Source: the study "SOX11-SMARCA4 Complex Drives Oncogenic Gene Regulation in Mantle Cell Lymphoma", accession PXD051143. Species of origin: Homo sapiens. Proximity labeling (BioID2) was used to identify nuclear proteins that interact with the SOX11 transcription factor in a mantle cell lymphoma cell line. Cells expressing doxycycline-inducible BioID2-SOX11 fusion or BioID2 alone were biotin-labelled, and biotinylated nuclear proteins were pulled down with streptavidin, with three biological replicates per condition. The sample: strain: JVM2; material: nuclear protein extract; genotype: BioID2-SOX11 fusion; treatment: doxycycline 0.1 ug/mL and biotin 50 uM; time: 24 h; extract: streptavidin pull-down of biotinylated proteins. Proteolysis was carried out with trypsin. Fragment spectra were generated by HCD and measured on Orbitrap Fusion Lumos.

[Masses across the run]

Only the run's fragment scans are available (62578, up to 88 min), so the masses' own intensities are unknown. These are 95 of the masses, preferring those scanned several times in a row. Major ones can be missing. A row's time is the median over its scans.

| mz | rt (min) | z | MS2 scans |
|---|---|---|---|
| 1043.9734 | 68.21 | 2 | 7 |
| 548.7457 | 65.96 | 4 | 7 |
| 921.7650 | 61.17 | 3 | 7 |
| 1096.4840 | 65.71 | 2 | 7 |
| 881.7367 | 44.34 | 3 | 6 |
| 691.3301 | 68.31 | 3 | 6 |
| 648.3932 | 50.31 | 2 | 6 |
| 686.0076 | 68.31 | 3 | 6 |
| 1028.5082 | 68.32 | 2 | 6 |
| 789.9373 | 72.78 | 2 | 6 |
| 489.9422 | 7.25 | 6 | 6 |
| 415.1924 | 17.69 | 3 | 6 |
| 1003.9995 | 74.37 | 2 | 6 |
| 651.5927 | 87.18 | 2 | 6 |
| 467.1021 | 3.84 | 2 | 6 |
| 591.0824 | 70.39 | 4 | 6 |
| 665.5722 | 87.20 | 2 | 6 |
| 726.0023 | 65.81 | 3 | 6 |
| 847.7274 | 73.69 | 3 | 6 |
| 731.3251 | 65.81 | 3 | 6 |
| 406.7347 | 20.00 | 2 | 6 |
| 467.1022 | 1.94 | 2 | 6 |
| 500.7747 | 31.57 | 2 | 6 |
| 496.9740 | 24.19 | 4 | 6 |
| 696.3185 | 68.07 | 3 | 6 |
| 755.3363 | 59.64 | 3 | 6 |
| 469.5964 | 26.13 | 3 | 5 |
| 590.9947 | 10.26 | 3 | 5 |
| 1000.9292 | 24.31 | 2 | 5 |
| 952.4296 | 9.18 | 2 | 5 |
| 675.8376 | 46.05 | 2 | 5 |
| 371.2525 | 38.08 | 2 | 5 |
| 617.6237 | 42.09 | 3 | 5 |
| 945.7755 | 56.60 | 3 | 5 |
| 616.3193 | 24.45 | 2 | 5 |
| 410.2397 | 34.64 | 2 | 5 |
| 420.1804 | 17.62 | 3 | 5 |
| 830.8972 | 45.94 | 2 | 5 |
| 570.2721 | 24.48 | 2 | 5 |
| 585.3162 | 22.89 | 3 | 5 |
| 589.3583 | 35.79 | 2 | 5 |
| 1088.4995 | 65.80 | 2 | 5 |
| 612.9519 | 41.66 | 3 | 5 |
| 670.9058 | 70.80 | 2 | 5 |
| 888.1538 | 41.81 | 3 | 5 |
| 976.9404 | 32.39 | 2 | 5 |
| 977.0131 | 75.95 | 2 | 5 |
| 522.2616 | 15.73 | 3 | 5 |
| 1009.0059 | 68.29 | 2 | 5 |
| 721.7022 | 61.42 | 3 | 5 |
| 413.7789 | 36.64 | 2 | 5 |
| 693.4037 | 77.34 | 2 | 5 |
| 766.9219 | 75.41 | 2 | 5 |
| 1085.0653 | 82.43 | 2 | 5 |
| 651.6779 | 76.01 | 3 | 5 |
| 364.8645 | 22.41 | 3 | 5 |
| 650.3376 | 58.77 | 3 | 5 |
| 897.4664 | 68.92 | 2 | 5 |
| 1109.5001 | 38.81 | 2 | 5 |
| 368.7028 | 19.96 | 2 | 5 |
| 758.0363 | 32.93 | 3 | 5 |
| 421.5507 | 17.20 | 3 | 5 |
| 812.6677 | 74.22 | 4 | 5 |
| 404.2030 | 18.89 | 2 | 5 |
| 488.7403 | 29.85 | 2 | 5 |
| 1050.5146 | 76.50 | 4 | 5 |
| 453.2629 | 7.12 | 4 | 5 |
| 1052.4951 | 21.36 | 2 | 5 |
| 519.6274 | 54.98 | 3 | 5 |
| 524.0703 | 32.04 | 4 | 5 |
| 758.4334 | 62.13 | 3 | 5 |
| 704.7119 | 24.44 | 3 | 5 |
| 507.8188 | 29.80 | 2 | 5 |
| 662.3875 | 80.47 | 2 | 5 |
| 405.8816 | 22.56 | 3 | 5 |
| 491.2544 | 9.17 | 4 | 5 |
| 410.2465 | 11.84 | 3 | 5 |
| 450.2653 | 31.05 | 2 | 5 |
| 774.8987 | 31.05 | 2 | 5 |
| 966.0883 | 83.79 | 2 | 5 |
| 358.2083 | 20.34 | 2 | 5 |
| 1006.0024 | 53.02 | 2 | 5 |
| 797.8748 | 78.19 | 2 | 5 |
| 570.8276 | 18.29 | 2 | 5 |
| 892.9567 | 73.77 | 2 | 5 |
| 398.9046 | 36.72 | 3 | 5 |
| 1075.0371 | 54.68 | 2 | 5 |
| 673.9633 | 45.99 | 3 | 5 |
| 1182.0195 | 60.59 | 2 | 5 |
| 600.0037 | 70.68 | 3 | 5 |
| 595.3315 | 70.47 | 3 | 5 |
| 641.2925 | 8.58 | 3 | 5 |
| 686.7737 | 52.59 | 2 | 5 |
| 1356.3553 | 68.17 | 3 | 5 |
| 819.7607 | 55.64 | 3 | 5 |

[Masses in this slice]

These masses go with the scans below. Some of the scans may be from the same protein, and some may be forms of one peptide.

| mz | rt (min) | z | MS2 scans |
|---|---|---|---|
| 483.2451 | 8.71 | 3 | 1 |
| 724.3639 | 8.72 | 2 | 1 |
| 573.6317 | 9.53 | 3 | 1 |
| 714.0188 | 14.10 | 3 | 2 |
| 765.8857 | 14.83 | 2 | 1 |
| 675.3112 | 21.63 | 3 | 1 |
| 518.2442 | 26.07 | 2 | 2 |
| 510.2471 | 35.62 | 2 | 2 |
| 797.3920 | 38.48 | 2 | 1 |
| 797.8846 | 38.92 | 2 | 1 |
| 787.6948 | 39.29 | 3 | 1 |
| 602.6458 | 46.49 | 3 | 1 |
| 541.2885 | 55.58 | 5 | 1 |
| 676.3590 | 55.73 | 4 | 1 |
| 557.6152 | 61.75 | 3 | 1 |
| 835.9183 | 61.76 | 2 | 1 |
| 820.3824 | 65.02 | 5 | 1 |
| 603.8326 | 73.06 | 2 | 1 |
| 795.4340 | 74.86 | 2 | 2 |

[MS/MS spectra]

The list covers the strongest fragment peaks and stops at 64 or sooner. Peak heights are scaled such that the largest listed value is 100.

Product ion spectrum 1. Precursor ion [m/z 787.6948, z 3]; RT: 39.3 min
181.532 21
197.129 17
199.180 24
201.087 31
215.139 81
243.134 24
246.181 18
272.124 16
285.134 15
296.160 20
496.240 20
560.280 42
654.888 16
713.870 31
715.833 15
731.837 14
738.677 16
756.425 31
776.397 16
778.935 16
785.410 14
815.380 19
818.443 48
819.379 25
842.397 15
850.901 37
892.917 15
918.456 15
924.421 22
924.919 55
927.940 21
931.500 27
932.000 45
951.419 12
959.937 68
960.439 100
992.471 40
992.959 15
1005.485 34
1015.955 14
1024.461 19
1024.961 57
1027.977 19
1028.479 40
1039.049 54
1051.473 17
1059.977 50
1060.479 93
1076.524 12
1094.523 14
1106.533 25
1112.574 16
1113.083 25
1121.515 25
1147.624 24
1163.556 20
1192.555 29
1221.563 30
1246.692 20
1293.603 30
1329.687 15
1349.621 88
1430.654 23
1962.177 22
Peak labels:
mz,ion
215.139,a2
243.134,b2
246.181,y2
272.124,int(AEA)
296.160,b3-18
496.240,b5-18
715.833,y12(2+)
776.397,y6
815.380,y14(2+)
850.901,y15(2+)
924.421,y16(2+)
927.940,y17-64(2+)
951.419,y17-17(2+)
959.937,y17(2+)
960.439,y17(2+) iso1
992.471,y8
1015.955,y18-17(2+)
1024.461,y18(2+)
1027.977,y19-64(2+)
1028.479,y19-64(2+) iso1
1051.473,y19-17(2+)
1059.977,y19(2+)
1060.479,y19(2+) iso1
1121.515,y9
1192.555,y10
1293.603,y11
1430.654,y12
Possible sequences:
1) ELAEAM[+15.9949]AAQHTAESEC[+57.0215]EQLVK (confidence 0.99)
From: Nuclear mitotic apparatus protein 1 (NUMA1, Q14980)
Probably co-isolated: ILGADTSVDLEETGR, charge 2, m/z 788.40; its peaks: y8 918.456, y9 1005.485, y10 1106.533, y11 1221.563, y13 1349.621

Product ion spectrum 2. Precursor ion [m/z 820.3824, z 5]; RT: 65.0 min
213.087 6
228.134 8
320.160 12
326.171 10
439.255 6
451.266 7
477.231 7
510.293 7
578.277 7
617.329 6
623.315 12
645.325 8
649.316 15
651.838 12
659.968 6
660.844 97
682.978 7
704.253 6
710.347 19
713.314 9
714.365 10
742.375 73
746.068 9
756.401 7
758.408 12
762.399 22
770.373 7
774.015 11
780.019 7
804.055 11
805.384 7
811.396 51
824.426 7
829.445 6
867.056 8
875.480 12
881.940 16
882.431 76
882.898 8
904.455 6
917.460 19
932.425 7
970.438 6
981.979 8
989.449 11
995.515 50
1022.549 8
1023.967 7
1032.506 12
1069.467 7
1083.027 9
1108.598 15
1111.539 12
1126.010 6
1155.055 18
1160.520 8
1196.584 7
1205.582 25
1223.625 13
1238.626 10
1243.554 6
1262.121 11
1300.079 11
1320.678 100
Peak labels: no assignments
Possible sequences: no reliable match
A peptide near this m/z would explain some peaks: GVYPDLLATSGDYLR, charge 2, m/z 820.42; its peaks: b3 320.160, y3 451.266, y5 623.315, b6 645.325, y6 710.347, b7 758.408, y7 811.396, b8 829.445, y8 882.431, y9 995.515, y10 1108.598, y11 1223.625, y12 1320.678

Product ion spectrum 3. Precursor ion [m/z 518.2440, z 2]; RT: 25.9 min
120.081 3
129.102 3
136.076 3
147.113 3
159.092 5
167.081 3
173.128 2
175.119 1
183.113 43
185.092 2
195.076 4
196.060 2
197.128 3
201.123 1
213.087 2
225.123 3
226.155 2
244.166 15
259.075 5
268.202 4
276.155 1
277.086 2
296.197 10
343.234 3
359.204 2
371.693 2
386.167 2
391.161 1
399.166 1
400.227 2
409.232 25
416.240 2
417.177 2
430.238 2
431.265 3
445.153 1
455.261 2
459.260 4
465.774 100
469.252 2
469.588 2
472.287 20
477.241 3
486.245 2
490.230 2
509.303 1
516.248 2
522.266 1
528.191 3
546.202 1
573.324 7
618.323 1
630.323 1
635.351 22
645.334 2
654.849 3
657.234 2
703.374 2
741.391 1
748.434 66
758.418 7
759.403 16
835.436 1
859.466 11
Peak labels:
mz,ion
129.102,y1-18
147.113,y1
159.092,W immonium
213.087,b2-64
226.155,y2-18
244.166,y2
259.075,b2-18
277.086,b2
343.234,y3
371.693,y6-17(2+)
399.166,b3-64
445.153,b3-18
486.245,precursor-64(2+)
546.202,b4-18
573.324,y5
741.391,y6-18
759.403,y6
Possible sequences:
1) EM[+15.9949]WTEVPK (confidence 0.90)
From: Small nuclear ribonucleoprotein Sm D2 (SNRPD2, P62316)

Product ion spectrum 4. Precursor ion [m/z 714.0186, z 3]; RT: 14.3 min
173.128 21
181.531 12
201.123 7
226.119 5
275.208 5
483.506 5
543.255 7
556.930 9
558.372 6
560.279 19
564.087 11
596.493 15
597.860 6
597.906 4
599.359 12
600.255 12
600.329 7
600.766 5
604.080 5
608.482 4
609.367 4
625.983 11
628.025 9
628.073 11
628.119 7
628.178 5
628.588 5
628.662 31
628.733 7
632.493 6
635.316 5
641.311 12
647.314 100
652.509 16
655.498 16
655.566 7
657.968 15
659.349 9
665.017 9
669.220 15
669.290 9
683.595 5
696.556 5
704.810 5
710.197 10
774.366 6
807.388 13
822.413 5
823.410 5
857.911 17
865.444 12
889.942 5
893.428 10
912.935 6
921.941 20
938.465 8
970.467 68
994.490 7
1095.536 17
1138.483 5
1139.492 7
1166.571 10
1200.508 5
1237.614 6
Peak labels:
mz,ion
173.128,a2
201.123,b2
226.119,int(PGA)
275.208,y2
600.329,y5-17
647.314,y19(3+)
807.388,y15(2+)
857.911,y16(2+)
865.444,y7
889.942,y18-64(2+)
893.428,y17(2+)
912.935,y18-18(2+)
921.941,y18(2+)
938.465,y19-64(2+)
970.467,y19(2+)
994.490,y8
1095.536,y9
1166.571,y10
1237.614,y11
Possible sequences:
1) TVPGATTTSSAATETM[+15.9949]ENVKK (confidence 0.99)
From: Transcription initiation factor TFIID subunit 4 (TAF4, O00268)

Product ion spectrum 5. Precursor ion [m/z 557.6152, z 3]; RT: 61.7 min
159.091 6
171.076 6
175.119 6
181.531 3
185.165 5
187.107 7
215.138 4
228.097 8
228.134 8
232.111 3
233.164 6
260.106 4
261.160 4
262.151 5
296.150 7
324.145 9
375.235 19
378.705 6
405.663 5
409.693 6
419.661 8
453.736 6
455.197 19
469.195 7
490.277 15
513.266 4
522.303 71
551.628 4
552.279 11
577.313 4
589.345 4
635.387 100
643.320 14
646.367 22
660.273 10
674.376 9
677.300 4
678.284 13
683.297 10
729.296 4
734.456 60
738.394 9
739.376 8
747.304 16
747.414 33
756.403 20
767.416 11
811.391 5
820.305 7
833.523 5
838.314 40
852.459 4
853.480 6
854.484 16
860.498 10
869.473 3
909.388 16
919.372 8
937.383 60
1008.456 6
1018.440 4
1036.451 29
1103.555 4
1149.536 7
Peak labels:
mz,ion
175.119,y1
232.111,int(C[+57.0215]V-28)
233.164,int(LF-28)
260.106,int(C[+57.0215]V)
261.160,int(LF)
262.151,y2
375.235,y3
419.661,b6(2+)
469.195,b7(2+)
522.303,y4
635.387,y5
660.273,b5-18
678.284,b5
734.456,y6
820.305,b6-18
833.523,y7
838.314,b6
909.388,a7
919.372,b7-18
937.383,b7
1008.456,a8
1018.440,b8-18
1036.451,b8
1149.536,b9
Possible sequences:
1) ENRYDC[+57.0215]VVLFLSR (confidence 0.99)
From: Histone-lysine N-methyltransferase EHMT1 (EHMT1, Q9H9B1)

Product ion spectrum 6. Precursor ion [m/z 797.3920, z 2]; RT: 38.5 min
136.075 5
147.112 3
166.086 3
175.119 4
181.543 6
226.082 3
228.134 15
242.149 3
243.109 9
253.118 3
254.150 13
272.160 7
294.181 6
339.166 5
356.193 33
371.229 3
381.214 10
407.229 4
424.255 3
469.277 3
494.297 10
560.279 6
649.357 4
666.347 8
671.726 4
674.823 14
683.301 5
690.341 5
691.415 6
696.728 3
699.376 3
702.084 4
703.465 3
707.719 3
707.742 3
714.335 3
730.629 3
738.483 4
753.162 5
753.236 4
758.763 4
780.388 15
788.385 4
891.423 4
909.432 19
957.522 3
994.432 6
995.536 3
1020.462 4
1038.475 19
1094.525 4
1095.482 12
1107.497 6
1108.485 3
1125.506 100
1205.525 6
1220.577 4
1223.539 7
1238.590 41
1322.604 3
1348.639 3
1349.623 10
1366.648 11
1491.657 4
Peak labels:
mz,ion
147.112,y1
228.134,b2
242.149,int(QL)
243.109,int(NQ)
294.181,y2
339.166,b3-17
356.193,b3
381.214,y3
469.277,b4
494.297,y4
666.347,y6
674.823,y12-18(2+)
780.388,y7
788.385,precursor-18(2+)
891.423,y8-18
909.432,y8
1020.462,y9-18
1038.475,y9
1107.497,y10-18
1108.485,y10-17
1125.506,y10
1220.577,y11-18
1238.590,y11
1348.639,y12-18
1349.623,y12-17
1366.648,y12
Possible sequences:
1) INQLSEENGDLSFK (confidence 0.99)
From: Nuclear mitotic apparatus protein 1 (NUMA1, Q14980)

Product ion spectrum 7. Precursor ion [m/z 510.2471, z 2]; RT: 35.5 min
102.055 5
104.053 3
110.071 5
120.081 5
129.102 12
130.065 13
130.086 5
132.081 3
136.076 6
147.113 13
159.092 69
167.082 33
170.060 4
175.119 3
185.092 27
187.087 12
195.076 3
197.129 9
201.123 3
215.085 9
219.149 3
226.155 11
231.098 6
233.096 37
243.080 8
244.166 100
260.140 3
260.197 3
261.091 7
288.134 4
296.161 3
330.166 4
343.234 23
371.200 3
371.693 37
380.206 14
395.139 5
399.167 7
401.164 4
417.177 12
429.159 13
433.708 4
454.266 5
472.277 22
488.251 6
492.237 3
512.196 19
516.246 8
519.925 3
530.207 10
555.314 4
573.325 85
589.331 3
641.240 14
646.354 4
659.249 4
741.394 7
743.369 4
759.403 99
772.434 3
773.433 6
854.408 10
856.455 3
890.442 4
Against scan 3, this peptide measures about 15.99 Da lighter. The peaks in common include scan 3's y1, y2, y3, y5 and y6. Shifted by that mass: that scan's b2 to 261.091.
Peak labels:
mz,ion
102.055,a1
104.053,M immonium
129.102,y1-18
130.086,y1-17
147.113,y1
159.092,W immonium
197.129,int(VP)
226.155,y2-18
231.098,int(TE)
233.096,a2
243.080,b2-18
244.166,y2
260.140,int(WT-28)
261.091,b2
288.134,int(WT)
330.166,int(TEV)
343.234,y3
371.200,y6-18(2+)
371.693,y6-17(2+)
380.206,y6(2+)
399.167,int(WTE-18)
417.177,int(WTE)
429.159,b3-18
454.266,y4-18
472.277,y4
516.246,int(WTEV)
530.207,b4-18
555.314,y5-18
573.325,y5
659.249,b5-18
741.394,y6-18
759.403,y6
890.442,y7
Possible sequences:
1) EMWTEVPK (confidence 0.99)
From: Small nuclear ribonucleoprotein Sm D2 (SNRPD2, P62316)

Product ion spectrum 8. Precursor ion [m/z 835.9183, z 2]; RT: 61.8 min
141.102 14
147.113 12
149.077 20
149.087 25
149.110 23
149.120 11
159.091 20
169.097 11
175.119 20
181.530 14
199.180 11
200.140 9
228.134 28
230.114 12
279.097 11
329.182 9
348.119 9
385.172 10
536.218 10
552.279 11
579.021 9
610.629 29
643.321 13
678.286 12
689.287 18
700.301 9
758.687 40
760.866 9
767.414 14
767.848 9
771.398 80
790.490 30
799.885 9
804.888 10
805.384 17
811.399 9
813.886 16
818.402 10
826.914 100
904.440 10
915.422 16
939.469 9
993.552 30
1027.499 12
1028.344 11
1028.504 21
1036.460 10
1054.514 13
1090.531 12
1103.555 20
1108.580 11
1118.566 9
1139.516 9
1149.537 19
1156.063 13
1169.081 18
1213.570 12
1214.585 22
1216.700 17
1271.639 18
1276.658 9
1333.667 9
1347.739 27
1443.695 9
Same neutral mass as scan 5, in a different charge state and at about the same time. The peaks in common include that scan's b5, b8, b9 and y1.
Peak labels:
mz,ion
175.119,y1
678.286,b5
771.398,y12(2+)
826.914,precursor-18(2+)
993.552,y8
1036.460,b8
1108.580,y9
1149.537,b9
1271.639,y10
Possible sequences:
1) ENRYDC[+57.0215]VVLFLSR (confidence 0.99)
From: Histone-lysine N-methyltransferase EHMT1 (EHMT1, Q9H9B1)

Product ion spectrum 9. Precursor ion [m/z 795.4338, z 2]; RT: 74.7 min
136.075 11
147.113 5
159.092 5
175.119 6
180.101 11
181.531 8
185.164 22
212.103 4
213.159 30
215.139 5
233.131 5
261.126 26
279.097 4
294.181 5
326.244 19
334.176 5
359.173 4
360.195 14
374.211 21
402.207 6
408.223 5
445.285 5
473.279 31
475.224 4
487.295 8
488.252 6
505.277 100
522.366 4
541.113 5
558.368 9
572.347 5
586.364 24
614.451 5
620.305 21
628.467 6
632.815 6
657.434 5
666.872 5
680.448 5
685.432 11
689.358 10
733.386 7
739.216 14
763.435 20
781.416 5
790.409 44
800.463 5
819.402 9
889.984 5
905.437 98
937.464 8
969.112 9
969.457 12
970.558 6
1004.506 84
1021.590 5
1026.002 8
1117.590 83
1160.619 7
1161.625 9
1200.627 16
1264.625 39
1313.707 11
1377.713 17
Peak labels:
mz,ion
147.113,y1
185.164,a2
212.103,int(PN)
213.159,b2
233.131,int(LM[+15.9949]-28)
261.126,int(LM[+15.9949])
294.181,y2
326.244,b3
359.173,int(PNF)
360.195,int(M[+15.9949]LV)
374.211,int(LLM[+15.9949])
408.223,y3
445.285,a4
473.279,b4
475.224,int(M[+15.9949]LVD)
487.295,int(LLM[+15.9949]L)
488.252,y4-17
505.277,y4
522.366,b5-64
558.368,a5
586.364,b5
620.305,y5
632.815,y11(2+)
657.434,a6
685.432,b6
689.358,y12(2+)
733.386,y6
763.435,precursor-64(2+)
790.409,y7
800.463,b7
905.437,y8
970.558,b9
1004.506,y9
1021.590,b10-64
1117.590,y10
1200.627,y11-64
1264.625,y11
1313.707,y12-64
1377.713,y12
Possible sequences:
1) VLLM[+15.9949]LVDGIDPNFK (confidence 0.99)
From: Histone-lysine N-methyltransferase EHMT1 (EHMT1, Q9H9B1)

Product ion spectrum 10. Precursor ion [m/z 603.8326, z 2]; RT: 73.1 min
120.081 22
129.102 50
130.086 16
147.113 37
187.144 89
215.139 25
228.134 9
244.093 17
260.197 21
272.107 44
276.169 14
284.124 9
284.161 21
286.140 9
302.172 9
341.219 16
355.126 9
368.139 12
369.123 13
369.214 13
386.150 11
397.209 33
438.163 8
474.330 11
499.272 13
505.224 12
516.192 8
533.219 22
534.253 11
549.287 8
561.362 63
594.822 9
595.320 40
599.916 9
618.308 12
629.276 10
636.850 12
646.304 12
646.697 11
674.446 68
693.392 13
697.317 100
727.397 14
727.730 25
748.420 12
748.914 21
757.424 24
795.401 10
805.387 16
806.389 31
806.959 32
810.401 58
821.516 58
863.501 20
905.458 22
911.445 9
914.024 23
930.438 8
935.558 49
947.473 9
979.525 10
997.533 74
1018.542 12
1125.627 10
Peak labels:
mz,ion
120.081,F immonium
129.102,y1-18
130.086,y1-17
147.113,y1
260.197,y2
272.107,b2
284.161,int(LST-18)
302.172,int(LST)
368.139,b3-18
369.123,b3-17
386.150,b3
474.330,y4
505.224,a4
516.192,b4-17
533.219,b4
561.362,y5
594.822,precursor-18(2+)
595.320,precursor-17(2+)
618.308,a5
629.276,b5-17
646.304,b5
674.446,y6
821.516,y7
930.438,b8-17
935.558,y8
947.473,b8
Possible sequences:
1) C[+39.9949]KNFLSTLIK (confidence 0.75)
2) something else (confidence 0.25)
From: Transcription initiation factor TFIID subunit 4 (TAF4, O00268), if the peptide is right

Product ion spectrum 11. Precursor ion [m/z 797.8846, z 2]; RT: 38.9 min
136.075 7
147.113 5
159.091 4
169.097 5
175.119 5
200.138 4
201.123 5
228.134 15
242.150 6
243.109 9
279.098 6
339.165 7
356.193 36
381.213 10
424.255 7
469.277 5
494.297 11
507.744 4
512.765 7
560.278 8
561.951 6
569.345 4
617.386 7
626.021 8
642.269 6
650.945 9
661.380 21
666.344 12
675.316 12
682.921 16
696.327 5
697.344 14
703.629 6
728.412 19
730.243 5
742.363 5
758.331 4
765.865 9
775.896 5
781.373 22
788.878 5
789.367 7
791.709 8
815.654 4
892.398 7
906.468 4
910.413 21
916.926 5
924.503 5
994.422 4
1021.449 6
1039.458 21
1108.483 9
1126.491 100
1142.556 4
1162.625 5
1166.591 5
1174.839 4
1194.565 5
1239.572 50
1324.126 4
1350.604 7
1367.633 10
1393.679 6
Compared with scan 6, the neutral mass is about 0.99 Da heavier. Recurring here: scan 6's b2, b3, b4, y1, y3, y4 and y6. Moved by the same mass: scan 6's y7 to 781.373, y8 to 910.413, y9 to 1039.458, y10 to 1126.491, y11 to 1239.572.
Peak labels:
mz,ion
147.113,y1
200.138,a2
201.123,int(LS)
228.134,b2
242.150,int(QL)
243.109,int(NQ)
339.165,b3-17
356.193,b3
381.213,y3
469.277,b4
494.297,y4
666.344,y6
675.316,y12-18(2+)
781.373,y7
788.878,precursor-18(2+)
789.367,precursor-17(2+)
892.398,y8-18
910.413,y8
1021.449,y9-18
1039.458,y9
1108.483,y10-18
1126.491,y10
1239.572,y11
1350.604,y12-17
1367.633,y12
Possible sequences:
1) INQLSEEN[+0.9840]GDLSFK (confidence 0.99)
From: Nuclear mitotic apparatus protein 1 (NUMA1, Q14980)

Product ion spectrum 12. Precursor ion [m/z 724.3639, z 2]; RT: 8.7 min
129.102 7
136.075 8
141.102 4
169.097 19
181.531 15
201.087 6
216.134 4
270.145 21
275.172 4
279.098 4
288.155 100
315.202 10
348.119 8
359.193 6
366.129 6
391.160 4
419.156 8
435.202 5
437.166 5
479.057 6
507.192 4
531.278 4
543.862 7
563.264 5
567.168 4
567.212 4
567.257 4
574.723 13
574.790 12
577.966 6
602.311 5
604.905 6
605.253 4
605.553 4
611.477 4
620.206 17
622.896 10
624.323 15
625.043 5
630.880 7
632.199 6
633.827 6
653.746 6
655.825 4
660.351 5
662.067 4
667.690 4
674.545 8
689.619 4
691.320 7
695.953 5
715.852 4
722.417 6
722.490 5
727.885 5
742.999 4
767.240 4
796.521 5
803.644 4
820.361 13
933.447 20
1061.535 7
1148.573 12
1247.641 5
Peak labels:
mz,ion
129.102,y1-18
201.087,b2
275.172,y2
315.202,int(VSK)
435.202,y3
531.278,y8(2+)
563.264,y4
574.790,y9(2+)
624.323,y10(2+)
691.320,y5
715.852,precursor-17(2+)
820.361,y6
933.447,y7
1061.535,y8
1148.573,y9
1247.641,y10
Possible sequences:
1) AEVSKLEQQC[+57.0215]QK (confidence 0.99)
From: Nuclear mitotic apparatus protein 1 (NUMA1, Q14980)

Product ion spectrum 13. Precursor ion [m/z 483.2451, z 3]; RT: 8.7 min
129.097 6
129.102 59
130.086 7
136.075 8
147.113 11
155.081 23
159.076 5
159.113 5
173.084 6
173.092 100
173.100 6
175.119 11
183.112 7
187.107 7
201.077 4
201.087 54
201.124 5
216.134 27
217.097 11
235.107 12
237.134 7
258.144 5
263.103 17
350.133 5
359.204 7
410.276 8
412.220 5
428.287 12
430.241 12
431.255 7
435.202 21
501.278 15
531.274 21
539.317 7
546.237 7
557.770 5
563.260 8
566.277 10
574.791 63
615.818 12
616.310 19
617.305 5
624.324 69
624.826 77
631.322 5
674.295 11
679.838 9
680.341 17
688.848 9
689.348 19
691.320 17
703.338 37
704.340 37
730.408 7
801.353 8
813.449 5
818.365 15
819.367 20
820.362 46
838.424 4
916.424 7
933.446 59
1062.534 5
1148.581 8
The same neutral mass as scan 12, in a different charge state and at about the same time. Recurring here: that scan's y4, y5, y6, y7, y8(2+), y9, y9(2+) and y10(2+).
Peak labels:
mz,ion
129.102,y1-18
130.086,y1-17
147.113,y1
159.113,int(VS-28)
173.092,a2
187.107,int(VS)
201.087,b2
216.134,int(SK)
258.144,b5(2+)
428.287,int(VSKL)
435.202,y3
531.274,y8(2+)
546.237,y4-17
563.260,y4
566.277,y9-17(2+)
574.791,y9(2+)
624.324,y10(2+)
624.826,y10(2+) iso1
674.295,y5-17
679.838,y11-18(2+)
688.848,y11(2+)
691.320,y5
820.362,y6
916.424,y7-17
933.446,y7
1148.581,y9
Possible sequences:
1) AEVSKLEQQC[+57.0215]QK (confidence 0.99)
From: Nuclear mitotic apparatus protein 1 (NUMA1, Q14980)
Probably co-isolated: FDSDAASPR, charge 2, m/z 483.22; its peaks: y1 175.119, b2 263.103, b3 350.133, y3 359.204, y4 430.241, y5 501.278, y7 703.338, y8 818.365

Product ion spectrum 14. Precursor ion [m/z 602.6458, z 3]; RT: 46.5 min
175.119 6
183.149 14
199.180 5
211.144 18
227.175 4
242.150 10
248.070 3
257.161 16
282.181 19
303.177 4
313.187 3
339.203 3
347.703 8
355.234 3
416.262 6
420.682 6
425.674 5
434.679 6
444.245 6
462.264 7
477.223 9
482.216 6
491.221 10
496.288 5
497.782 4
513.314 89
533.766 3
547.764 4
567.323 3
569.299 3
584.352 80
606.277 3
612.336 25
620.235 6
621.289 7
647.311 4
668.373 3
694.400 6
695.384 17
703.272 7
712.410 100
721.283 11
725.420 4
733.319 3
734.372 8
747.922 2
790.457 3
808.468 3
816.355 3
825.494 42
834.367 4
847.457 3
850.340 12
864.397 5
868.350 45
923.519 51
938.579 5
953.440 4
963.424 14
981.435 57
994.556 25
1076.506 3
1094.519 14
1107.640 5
Peak labels:
mz,ion
175.119,y1
183.149,int(PL-28)
199.180,int(LL-28)
211.144,int(PL)
227.175,int(LL)
242.150,int(LQ)
248.070,b2
257.161,y4(2+)
282.181,int(APL)
303.177,y2
313.187,int(LQA)
339.203,int(PLQ)
355.234,int(LLQ)
416.262,y3
425.674,b7-18(2+)
434.679,b7(2+)
482.216,b8-18(2+)
491.221,b8(2+)
496.288,y4-17
513.314,y4
547.764,b9(2+)
567.323,y5-17
584.352,y5
620.235,b5
647.311,b11(2+)
695.384,y6-17
703.272,b6-18
712.410,y6
721.283,b6
808.468,y7-17
825.494,y7
850.340,b7-18
868.350,b7
938.579,y8
953.440,a8
963.424,b8-18
981.435,b8
1076.506,b9-18
1094.519,b9
Possible sequences:
1) SC[+57.0215]KDETFLLQAPLQR (confidence 0.99)
From: Transcription initiation factor TFIID subunit 4 (TAF4, O00268)

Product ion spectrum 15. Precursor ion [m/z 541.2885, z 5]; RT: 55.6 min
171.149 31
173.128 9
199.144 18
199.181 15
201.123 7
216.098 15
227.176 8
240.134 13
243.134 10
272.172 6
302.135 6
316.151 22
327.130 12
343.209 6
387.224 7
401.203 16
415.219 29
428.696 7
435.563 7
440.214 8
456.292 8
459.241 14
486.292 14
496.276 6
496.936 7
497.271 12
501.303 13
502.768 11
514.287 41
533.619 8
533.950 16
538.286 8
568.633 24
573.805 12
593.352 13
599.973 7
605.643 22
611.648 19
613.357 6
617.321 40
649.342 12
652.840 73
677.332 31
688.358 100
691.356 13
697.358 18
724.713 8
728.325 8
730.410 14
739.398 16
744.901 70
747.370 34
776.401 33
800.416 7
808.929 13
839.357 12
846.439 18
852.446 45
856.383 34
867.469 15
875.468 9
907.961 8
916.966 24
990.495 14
Peak labels:
mz,ion
171.149,a2
173.128,int(SL-28)
199.144,b2
201.123,int(SL)
216.098,int(SQ)
243.134,int(LE)
272.172,y2
302.135,int(VSD)
316.151,int(SDL)
343.209,y3
401.203,b4
415.219,int(VSDL)
435.563,y12(3+)
456.292,y4
459.241,y13(3+)
486.292,a5
496.276,b5-18
496.936,y14(3+)
497.271,y14(3+) iso1
502.768,y8(2+)
514.287,b5
538.286,y9(2+)
568.633,y16(3+)
573.805,y10(2+)
593.352,y5
611.648,y17(3+)
613.357,b6
617.321,y11(2+)
649.342,y18(3+)
652.840,y12(2+)
688.358,y13(2+)
697.358,y20(3+)
730.410,y6
739.398,b8-18
744.901,y14(2+)
800.416,y15-17(2+)
808.929,y15(2+)
852.446,y16(2+)
867.469,y7
907.961,y17-18(2+)
916.966,y17(2+)
Possible sequences:
1) VVSDLVGSLESQLAASAAHHHHLAPR (confidence 0.99)
From: Transcription initiation factor TFIID subunit 4 (TAF4, O00268)

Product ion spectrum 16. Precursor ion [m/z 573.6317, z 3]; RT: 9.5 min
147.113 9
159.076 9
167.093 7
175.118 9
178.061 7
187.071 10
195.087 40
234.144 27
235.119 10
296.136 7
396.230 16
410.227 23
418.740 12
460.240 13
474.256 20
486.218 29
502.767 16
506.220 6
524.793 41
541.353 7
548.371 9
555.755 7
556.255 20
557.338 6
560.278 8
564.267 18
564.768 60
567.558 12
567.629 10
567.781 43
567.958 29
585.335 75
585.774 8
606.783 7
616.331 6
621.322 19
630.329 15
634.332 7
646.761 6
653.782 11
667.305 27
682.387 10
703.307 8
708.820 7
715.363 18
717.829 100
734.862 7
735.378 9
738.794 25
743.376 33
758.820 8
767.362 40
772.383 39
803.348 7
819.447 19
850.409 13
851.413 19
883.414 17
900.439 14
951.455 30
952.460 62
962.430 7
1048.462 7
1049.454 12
Peak labels:
mz,ion
147.113,y1
234.144,y2
410.227,b7(2+)
460.240,y4
474.256,b8(2+)
502.767,b9(2+)
557.338,a5
567.629,precursor-18(3+)
567.781,y11(2+)
567.958,precursor-17(3+)
585.335,b5
621.322,b12-18(2+)
630.329,b12(2+)
682.387,b6
715.363,y7
734.862,b14-17(2+)
743.376,b14(2+)
772.383,y8
819.447,b7
883.414,y9-17
900.439,y9
Possible sequences:
1) RVSLEPHQGPGTPESK (confidence 0.99)
From: Nuclear mitotic apparatus protein 1 (NUMA1, Q14980)
Probably co-isolated: GHTDTVC[+57.0215]SLR, charge 2, m/z 573.27; its peaks: y1 175.118, b2 195.087, b3 296.136, y5 634.332, y6 735.378, y7 850.409, y8 951.455

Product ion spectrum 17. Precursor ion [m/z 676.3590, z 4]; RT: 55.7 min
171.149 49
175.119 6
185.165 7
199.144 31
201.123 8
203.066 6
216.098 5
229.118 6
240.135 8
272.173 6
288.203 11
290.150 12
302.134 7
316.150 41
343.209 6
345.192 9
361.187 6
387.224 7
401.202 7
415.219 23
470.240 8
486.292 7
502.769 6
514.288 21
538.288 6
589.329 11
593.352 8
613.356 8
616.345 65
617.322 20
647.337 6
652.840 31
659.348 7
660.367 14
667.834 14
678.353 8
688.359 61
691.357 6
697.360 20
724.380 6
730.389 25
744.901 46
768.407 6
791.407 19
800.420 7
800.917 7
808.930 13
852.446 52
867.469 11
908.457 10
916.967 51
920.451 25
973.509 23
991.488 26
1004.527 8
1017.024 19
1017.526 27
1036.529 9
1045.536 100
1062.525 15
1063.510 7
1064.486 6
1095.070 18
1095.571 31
The same neutral mass as scan 15, in a different charge state and at about the same time. The peaks in common include that scan's y11(2+), y12(2+), y13(2+), y14(2+), y15(2+), y16(2+), y17(2+) and y20(3+).
Peak labels:
mz,ion
171.149,a2
175.119,y1
199.144,b2
201.123,int(SL)
203.066,int(SD)
216.098,int(SQ)
229.118,int(DL)
272.173,y2
302.134,int(VSD)
316.150,int(SDL)
343.209,y3
401.202,b4
415.219,int(VSDL)
486.292,a5
502.769,y8(2+)
514.288,b5
538.288,y9(2+)
593.352,y5
613.356,b6
617.322,y11(2+)
652.840,y12(2+)
678.353,y19(3+)
688.359,y13(2+)
697.360,y20(3+)
730.389,y21(3+)
744.901,y14(2+)
800.420,y15-17(2+)
800.917,y15-17(2+) iso1
808.930,y15(2+)
852.446,y16(2+)
867.469,y7
908.457,y17-17(2+)
916.967,y17(2+)
973.509,y18(2+)
1004.527,y8
1017.024,y19(2+)
1017.526,y19(2+) iso1
1036.529,y20-18(2+)
1045.536,y20(2+)
1095.070,y21(2+)
1095.571,y21(2+) iso1
Possible sequences:
1) VVSDLVGSLESQLAASAAHHHHLAPR (confidence 0.99)
From: Transcription initiation factor TFIID subunit 4 (TAF4, O00268)

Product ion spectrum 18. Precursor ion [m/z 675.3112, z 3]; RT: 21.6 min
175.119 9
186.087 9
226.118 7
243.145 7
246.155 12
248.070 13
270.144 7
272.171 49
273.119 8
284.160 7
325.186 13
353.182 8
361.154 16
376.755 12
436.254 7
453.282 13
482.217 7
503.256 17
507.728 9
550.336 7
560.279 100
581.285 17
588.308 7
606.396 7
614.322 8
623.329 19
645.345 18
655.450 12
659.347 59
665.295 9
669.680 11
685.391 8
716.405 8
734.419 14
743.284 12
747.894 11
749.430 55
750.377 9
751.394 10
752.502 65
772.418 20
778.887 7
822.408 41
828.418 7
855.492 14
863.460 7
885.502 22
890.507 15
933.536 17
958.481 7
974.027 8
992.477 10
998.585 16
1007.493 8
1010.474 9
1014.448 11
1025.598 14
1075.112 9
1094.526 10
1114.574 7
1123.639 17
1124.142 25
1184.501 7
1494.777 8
Peak labels:
mz,ion
175.119,y1
272.171,y2
482.217,b4
507.728,y9(2+)
581.285,b5
1010.474,b9
1014.448,y9
Possible sequences:
1) HC[+57.0215]IAVIDSNPGQEESDPR (confidence 0.90)
From: Sentrin-specific protease 6 (SENP6, Q9GZR1)

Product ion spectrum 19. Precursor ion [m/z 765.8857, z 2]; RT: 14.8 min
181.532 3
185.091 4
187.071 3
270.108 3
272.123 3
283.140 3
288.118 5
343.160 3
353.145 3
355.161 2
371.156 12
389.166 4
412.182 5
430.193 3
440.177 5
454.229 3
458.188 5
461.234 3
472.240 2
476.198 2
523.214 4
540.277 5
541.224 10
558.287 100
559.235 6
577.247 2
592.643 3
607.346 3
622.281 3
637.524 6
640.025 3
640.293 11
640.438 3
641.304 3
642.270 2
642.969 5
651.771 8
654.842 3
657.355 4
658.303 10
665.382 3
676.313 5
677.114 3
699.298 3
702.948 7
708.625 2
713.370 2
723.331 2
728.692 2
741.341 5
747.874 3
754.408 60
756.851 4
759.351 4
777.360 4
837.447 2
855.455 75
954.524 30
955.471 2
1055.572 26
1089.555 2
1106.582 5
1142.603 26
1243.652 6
Peak labels:
mz,ion
187.071,b2
270.108,b3-18
283.140,int(PGQ)
288.118,b3
371.156,b4-18
389.166,b4
412.182,int(PGQE)
458.188,b5-18
461.234,y4
476.198,b5
540.277,y5-18
558.287,y5
559.235,b6-18
577.247,b6
657.355,y6
658.303,b7-18
676.313,b7
754.408,y7
759.351,b8-18
777.360,b8
837.447,y8-18
855.455,y8
954.524,y9
955.471,b10-18
1055.572,y10
1142.603,y11
1243.652,y12
Possible sequences:
1) ADTTSTVTPVPGQEK (confidence 0.99)
From: Histone-lysine N-methyltransferase EHMT1 (EHMT1, Q9H9B1)

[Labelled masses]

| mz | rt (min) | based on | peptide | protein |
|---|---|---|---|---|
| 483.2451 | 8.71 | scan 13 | AEVSKLEQQC[+57.0215]QK | NUMA1 |
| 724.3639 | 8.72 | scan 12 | AEVSKLEQQC[+57.0215]QK | NUMA1 |
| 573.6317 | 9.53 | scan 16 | RVSLEPHQGPGTPESK | NUMA1 |
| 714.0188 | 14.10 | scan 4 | TVPGATTTSSAATETM[+15.9949]ENVKK | TAF4 |
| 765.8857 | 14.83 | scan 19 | ADTTSTVTPVPGQEK | EHMT1 |
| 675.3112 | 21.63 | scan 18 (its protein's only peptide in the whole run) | HC[+57.0215]IAVIDSNPGQEESDPR | SENP6 (rests on one peptide) |
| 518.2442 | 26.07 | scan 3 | EM[+15.9949]WTEVPK | SNRPD2 |
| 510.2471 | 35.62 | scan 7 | EMWTEVPK | SNRPD2 |
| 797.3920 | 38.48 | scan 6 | INQLSEENGDLSFK | NUMA1 |
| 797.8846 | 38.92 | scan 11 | INQLSEEN[+0.9840]GDLSFK | NUMA1 |
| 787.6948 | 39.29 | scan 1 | ELAEAM[+15.9949]AAQHTAESEC[+57.0215]EQLVK | NUMA1 |
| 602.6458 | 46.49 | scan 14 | SC[+57.0215]KDETFLLQAPLQR | TAF4 |
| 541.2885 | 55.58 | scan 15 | VVSDLVGSLESQLAASAAHHHHLAPR | TAF4 |
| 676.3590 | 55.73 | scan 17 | VVSDLVGSLESQLAASAAHHHHLAPR | TAF4 |
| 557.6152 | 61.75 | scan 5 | ENRYDC[+57.0215]VVLFLSR | EHMT1 |
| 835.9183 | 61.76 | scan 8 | ENRYDC[+57.0215]VVLFLSR | EHMT1 |
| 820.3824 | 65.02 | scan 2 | not assigned | - |
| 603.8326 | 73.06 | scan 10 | C[+39.9949]KNFLSTLIK (uncertain) | TAF4, if the peptide is right |
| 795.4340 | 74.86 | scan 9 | VLLM[+15.9949]LVDGIDPNFK | EHMT1 |

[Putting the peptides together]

- Scans 1, 6, 11, 12, 13 and 16: 4 peptides of Nuclear mitotic apparatus protein 1 (NUMA1, Q14980). These scans cover residues 313-326, 788-808, 1127-1138 and 1989-2004 of its 2115 residues.
- Scans 4, 14, 15 and 17: 3 peptides of Transcription initiation factor TFIID subunit 4 (TAF4, O00268). These scans cover residues 21-46, 575-595 and 866-880 of its 1085 residues. Scan 10 may belong here too.
- Scans 5, 8, 9 and 19: 3 peptides of Histone-lysine N-methyltransferase EHMT1 (EHMT1, Q9H9B1). These scans cover residues 645-659, 754-767 and 949-961 of its 1298 residues.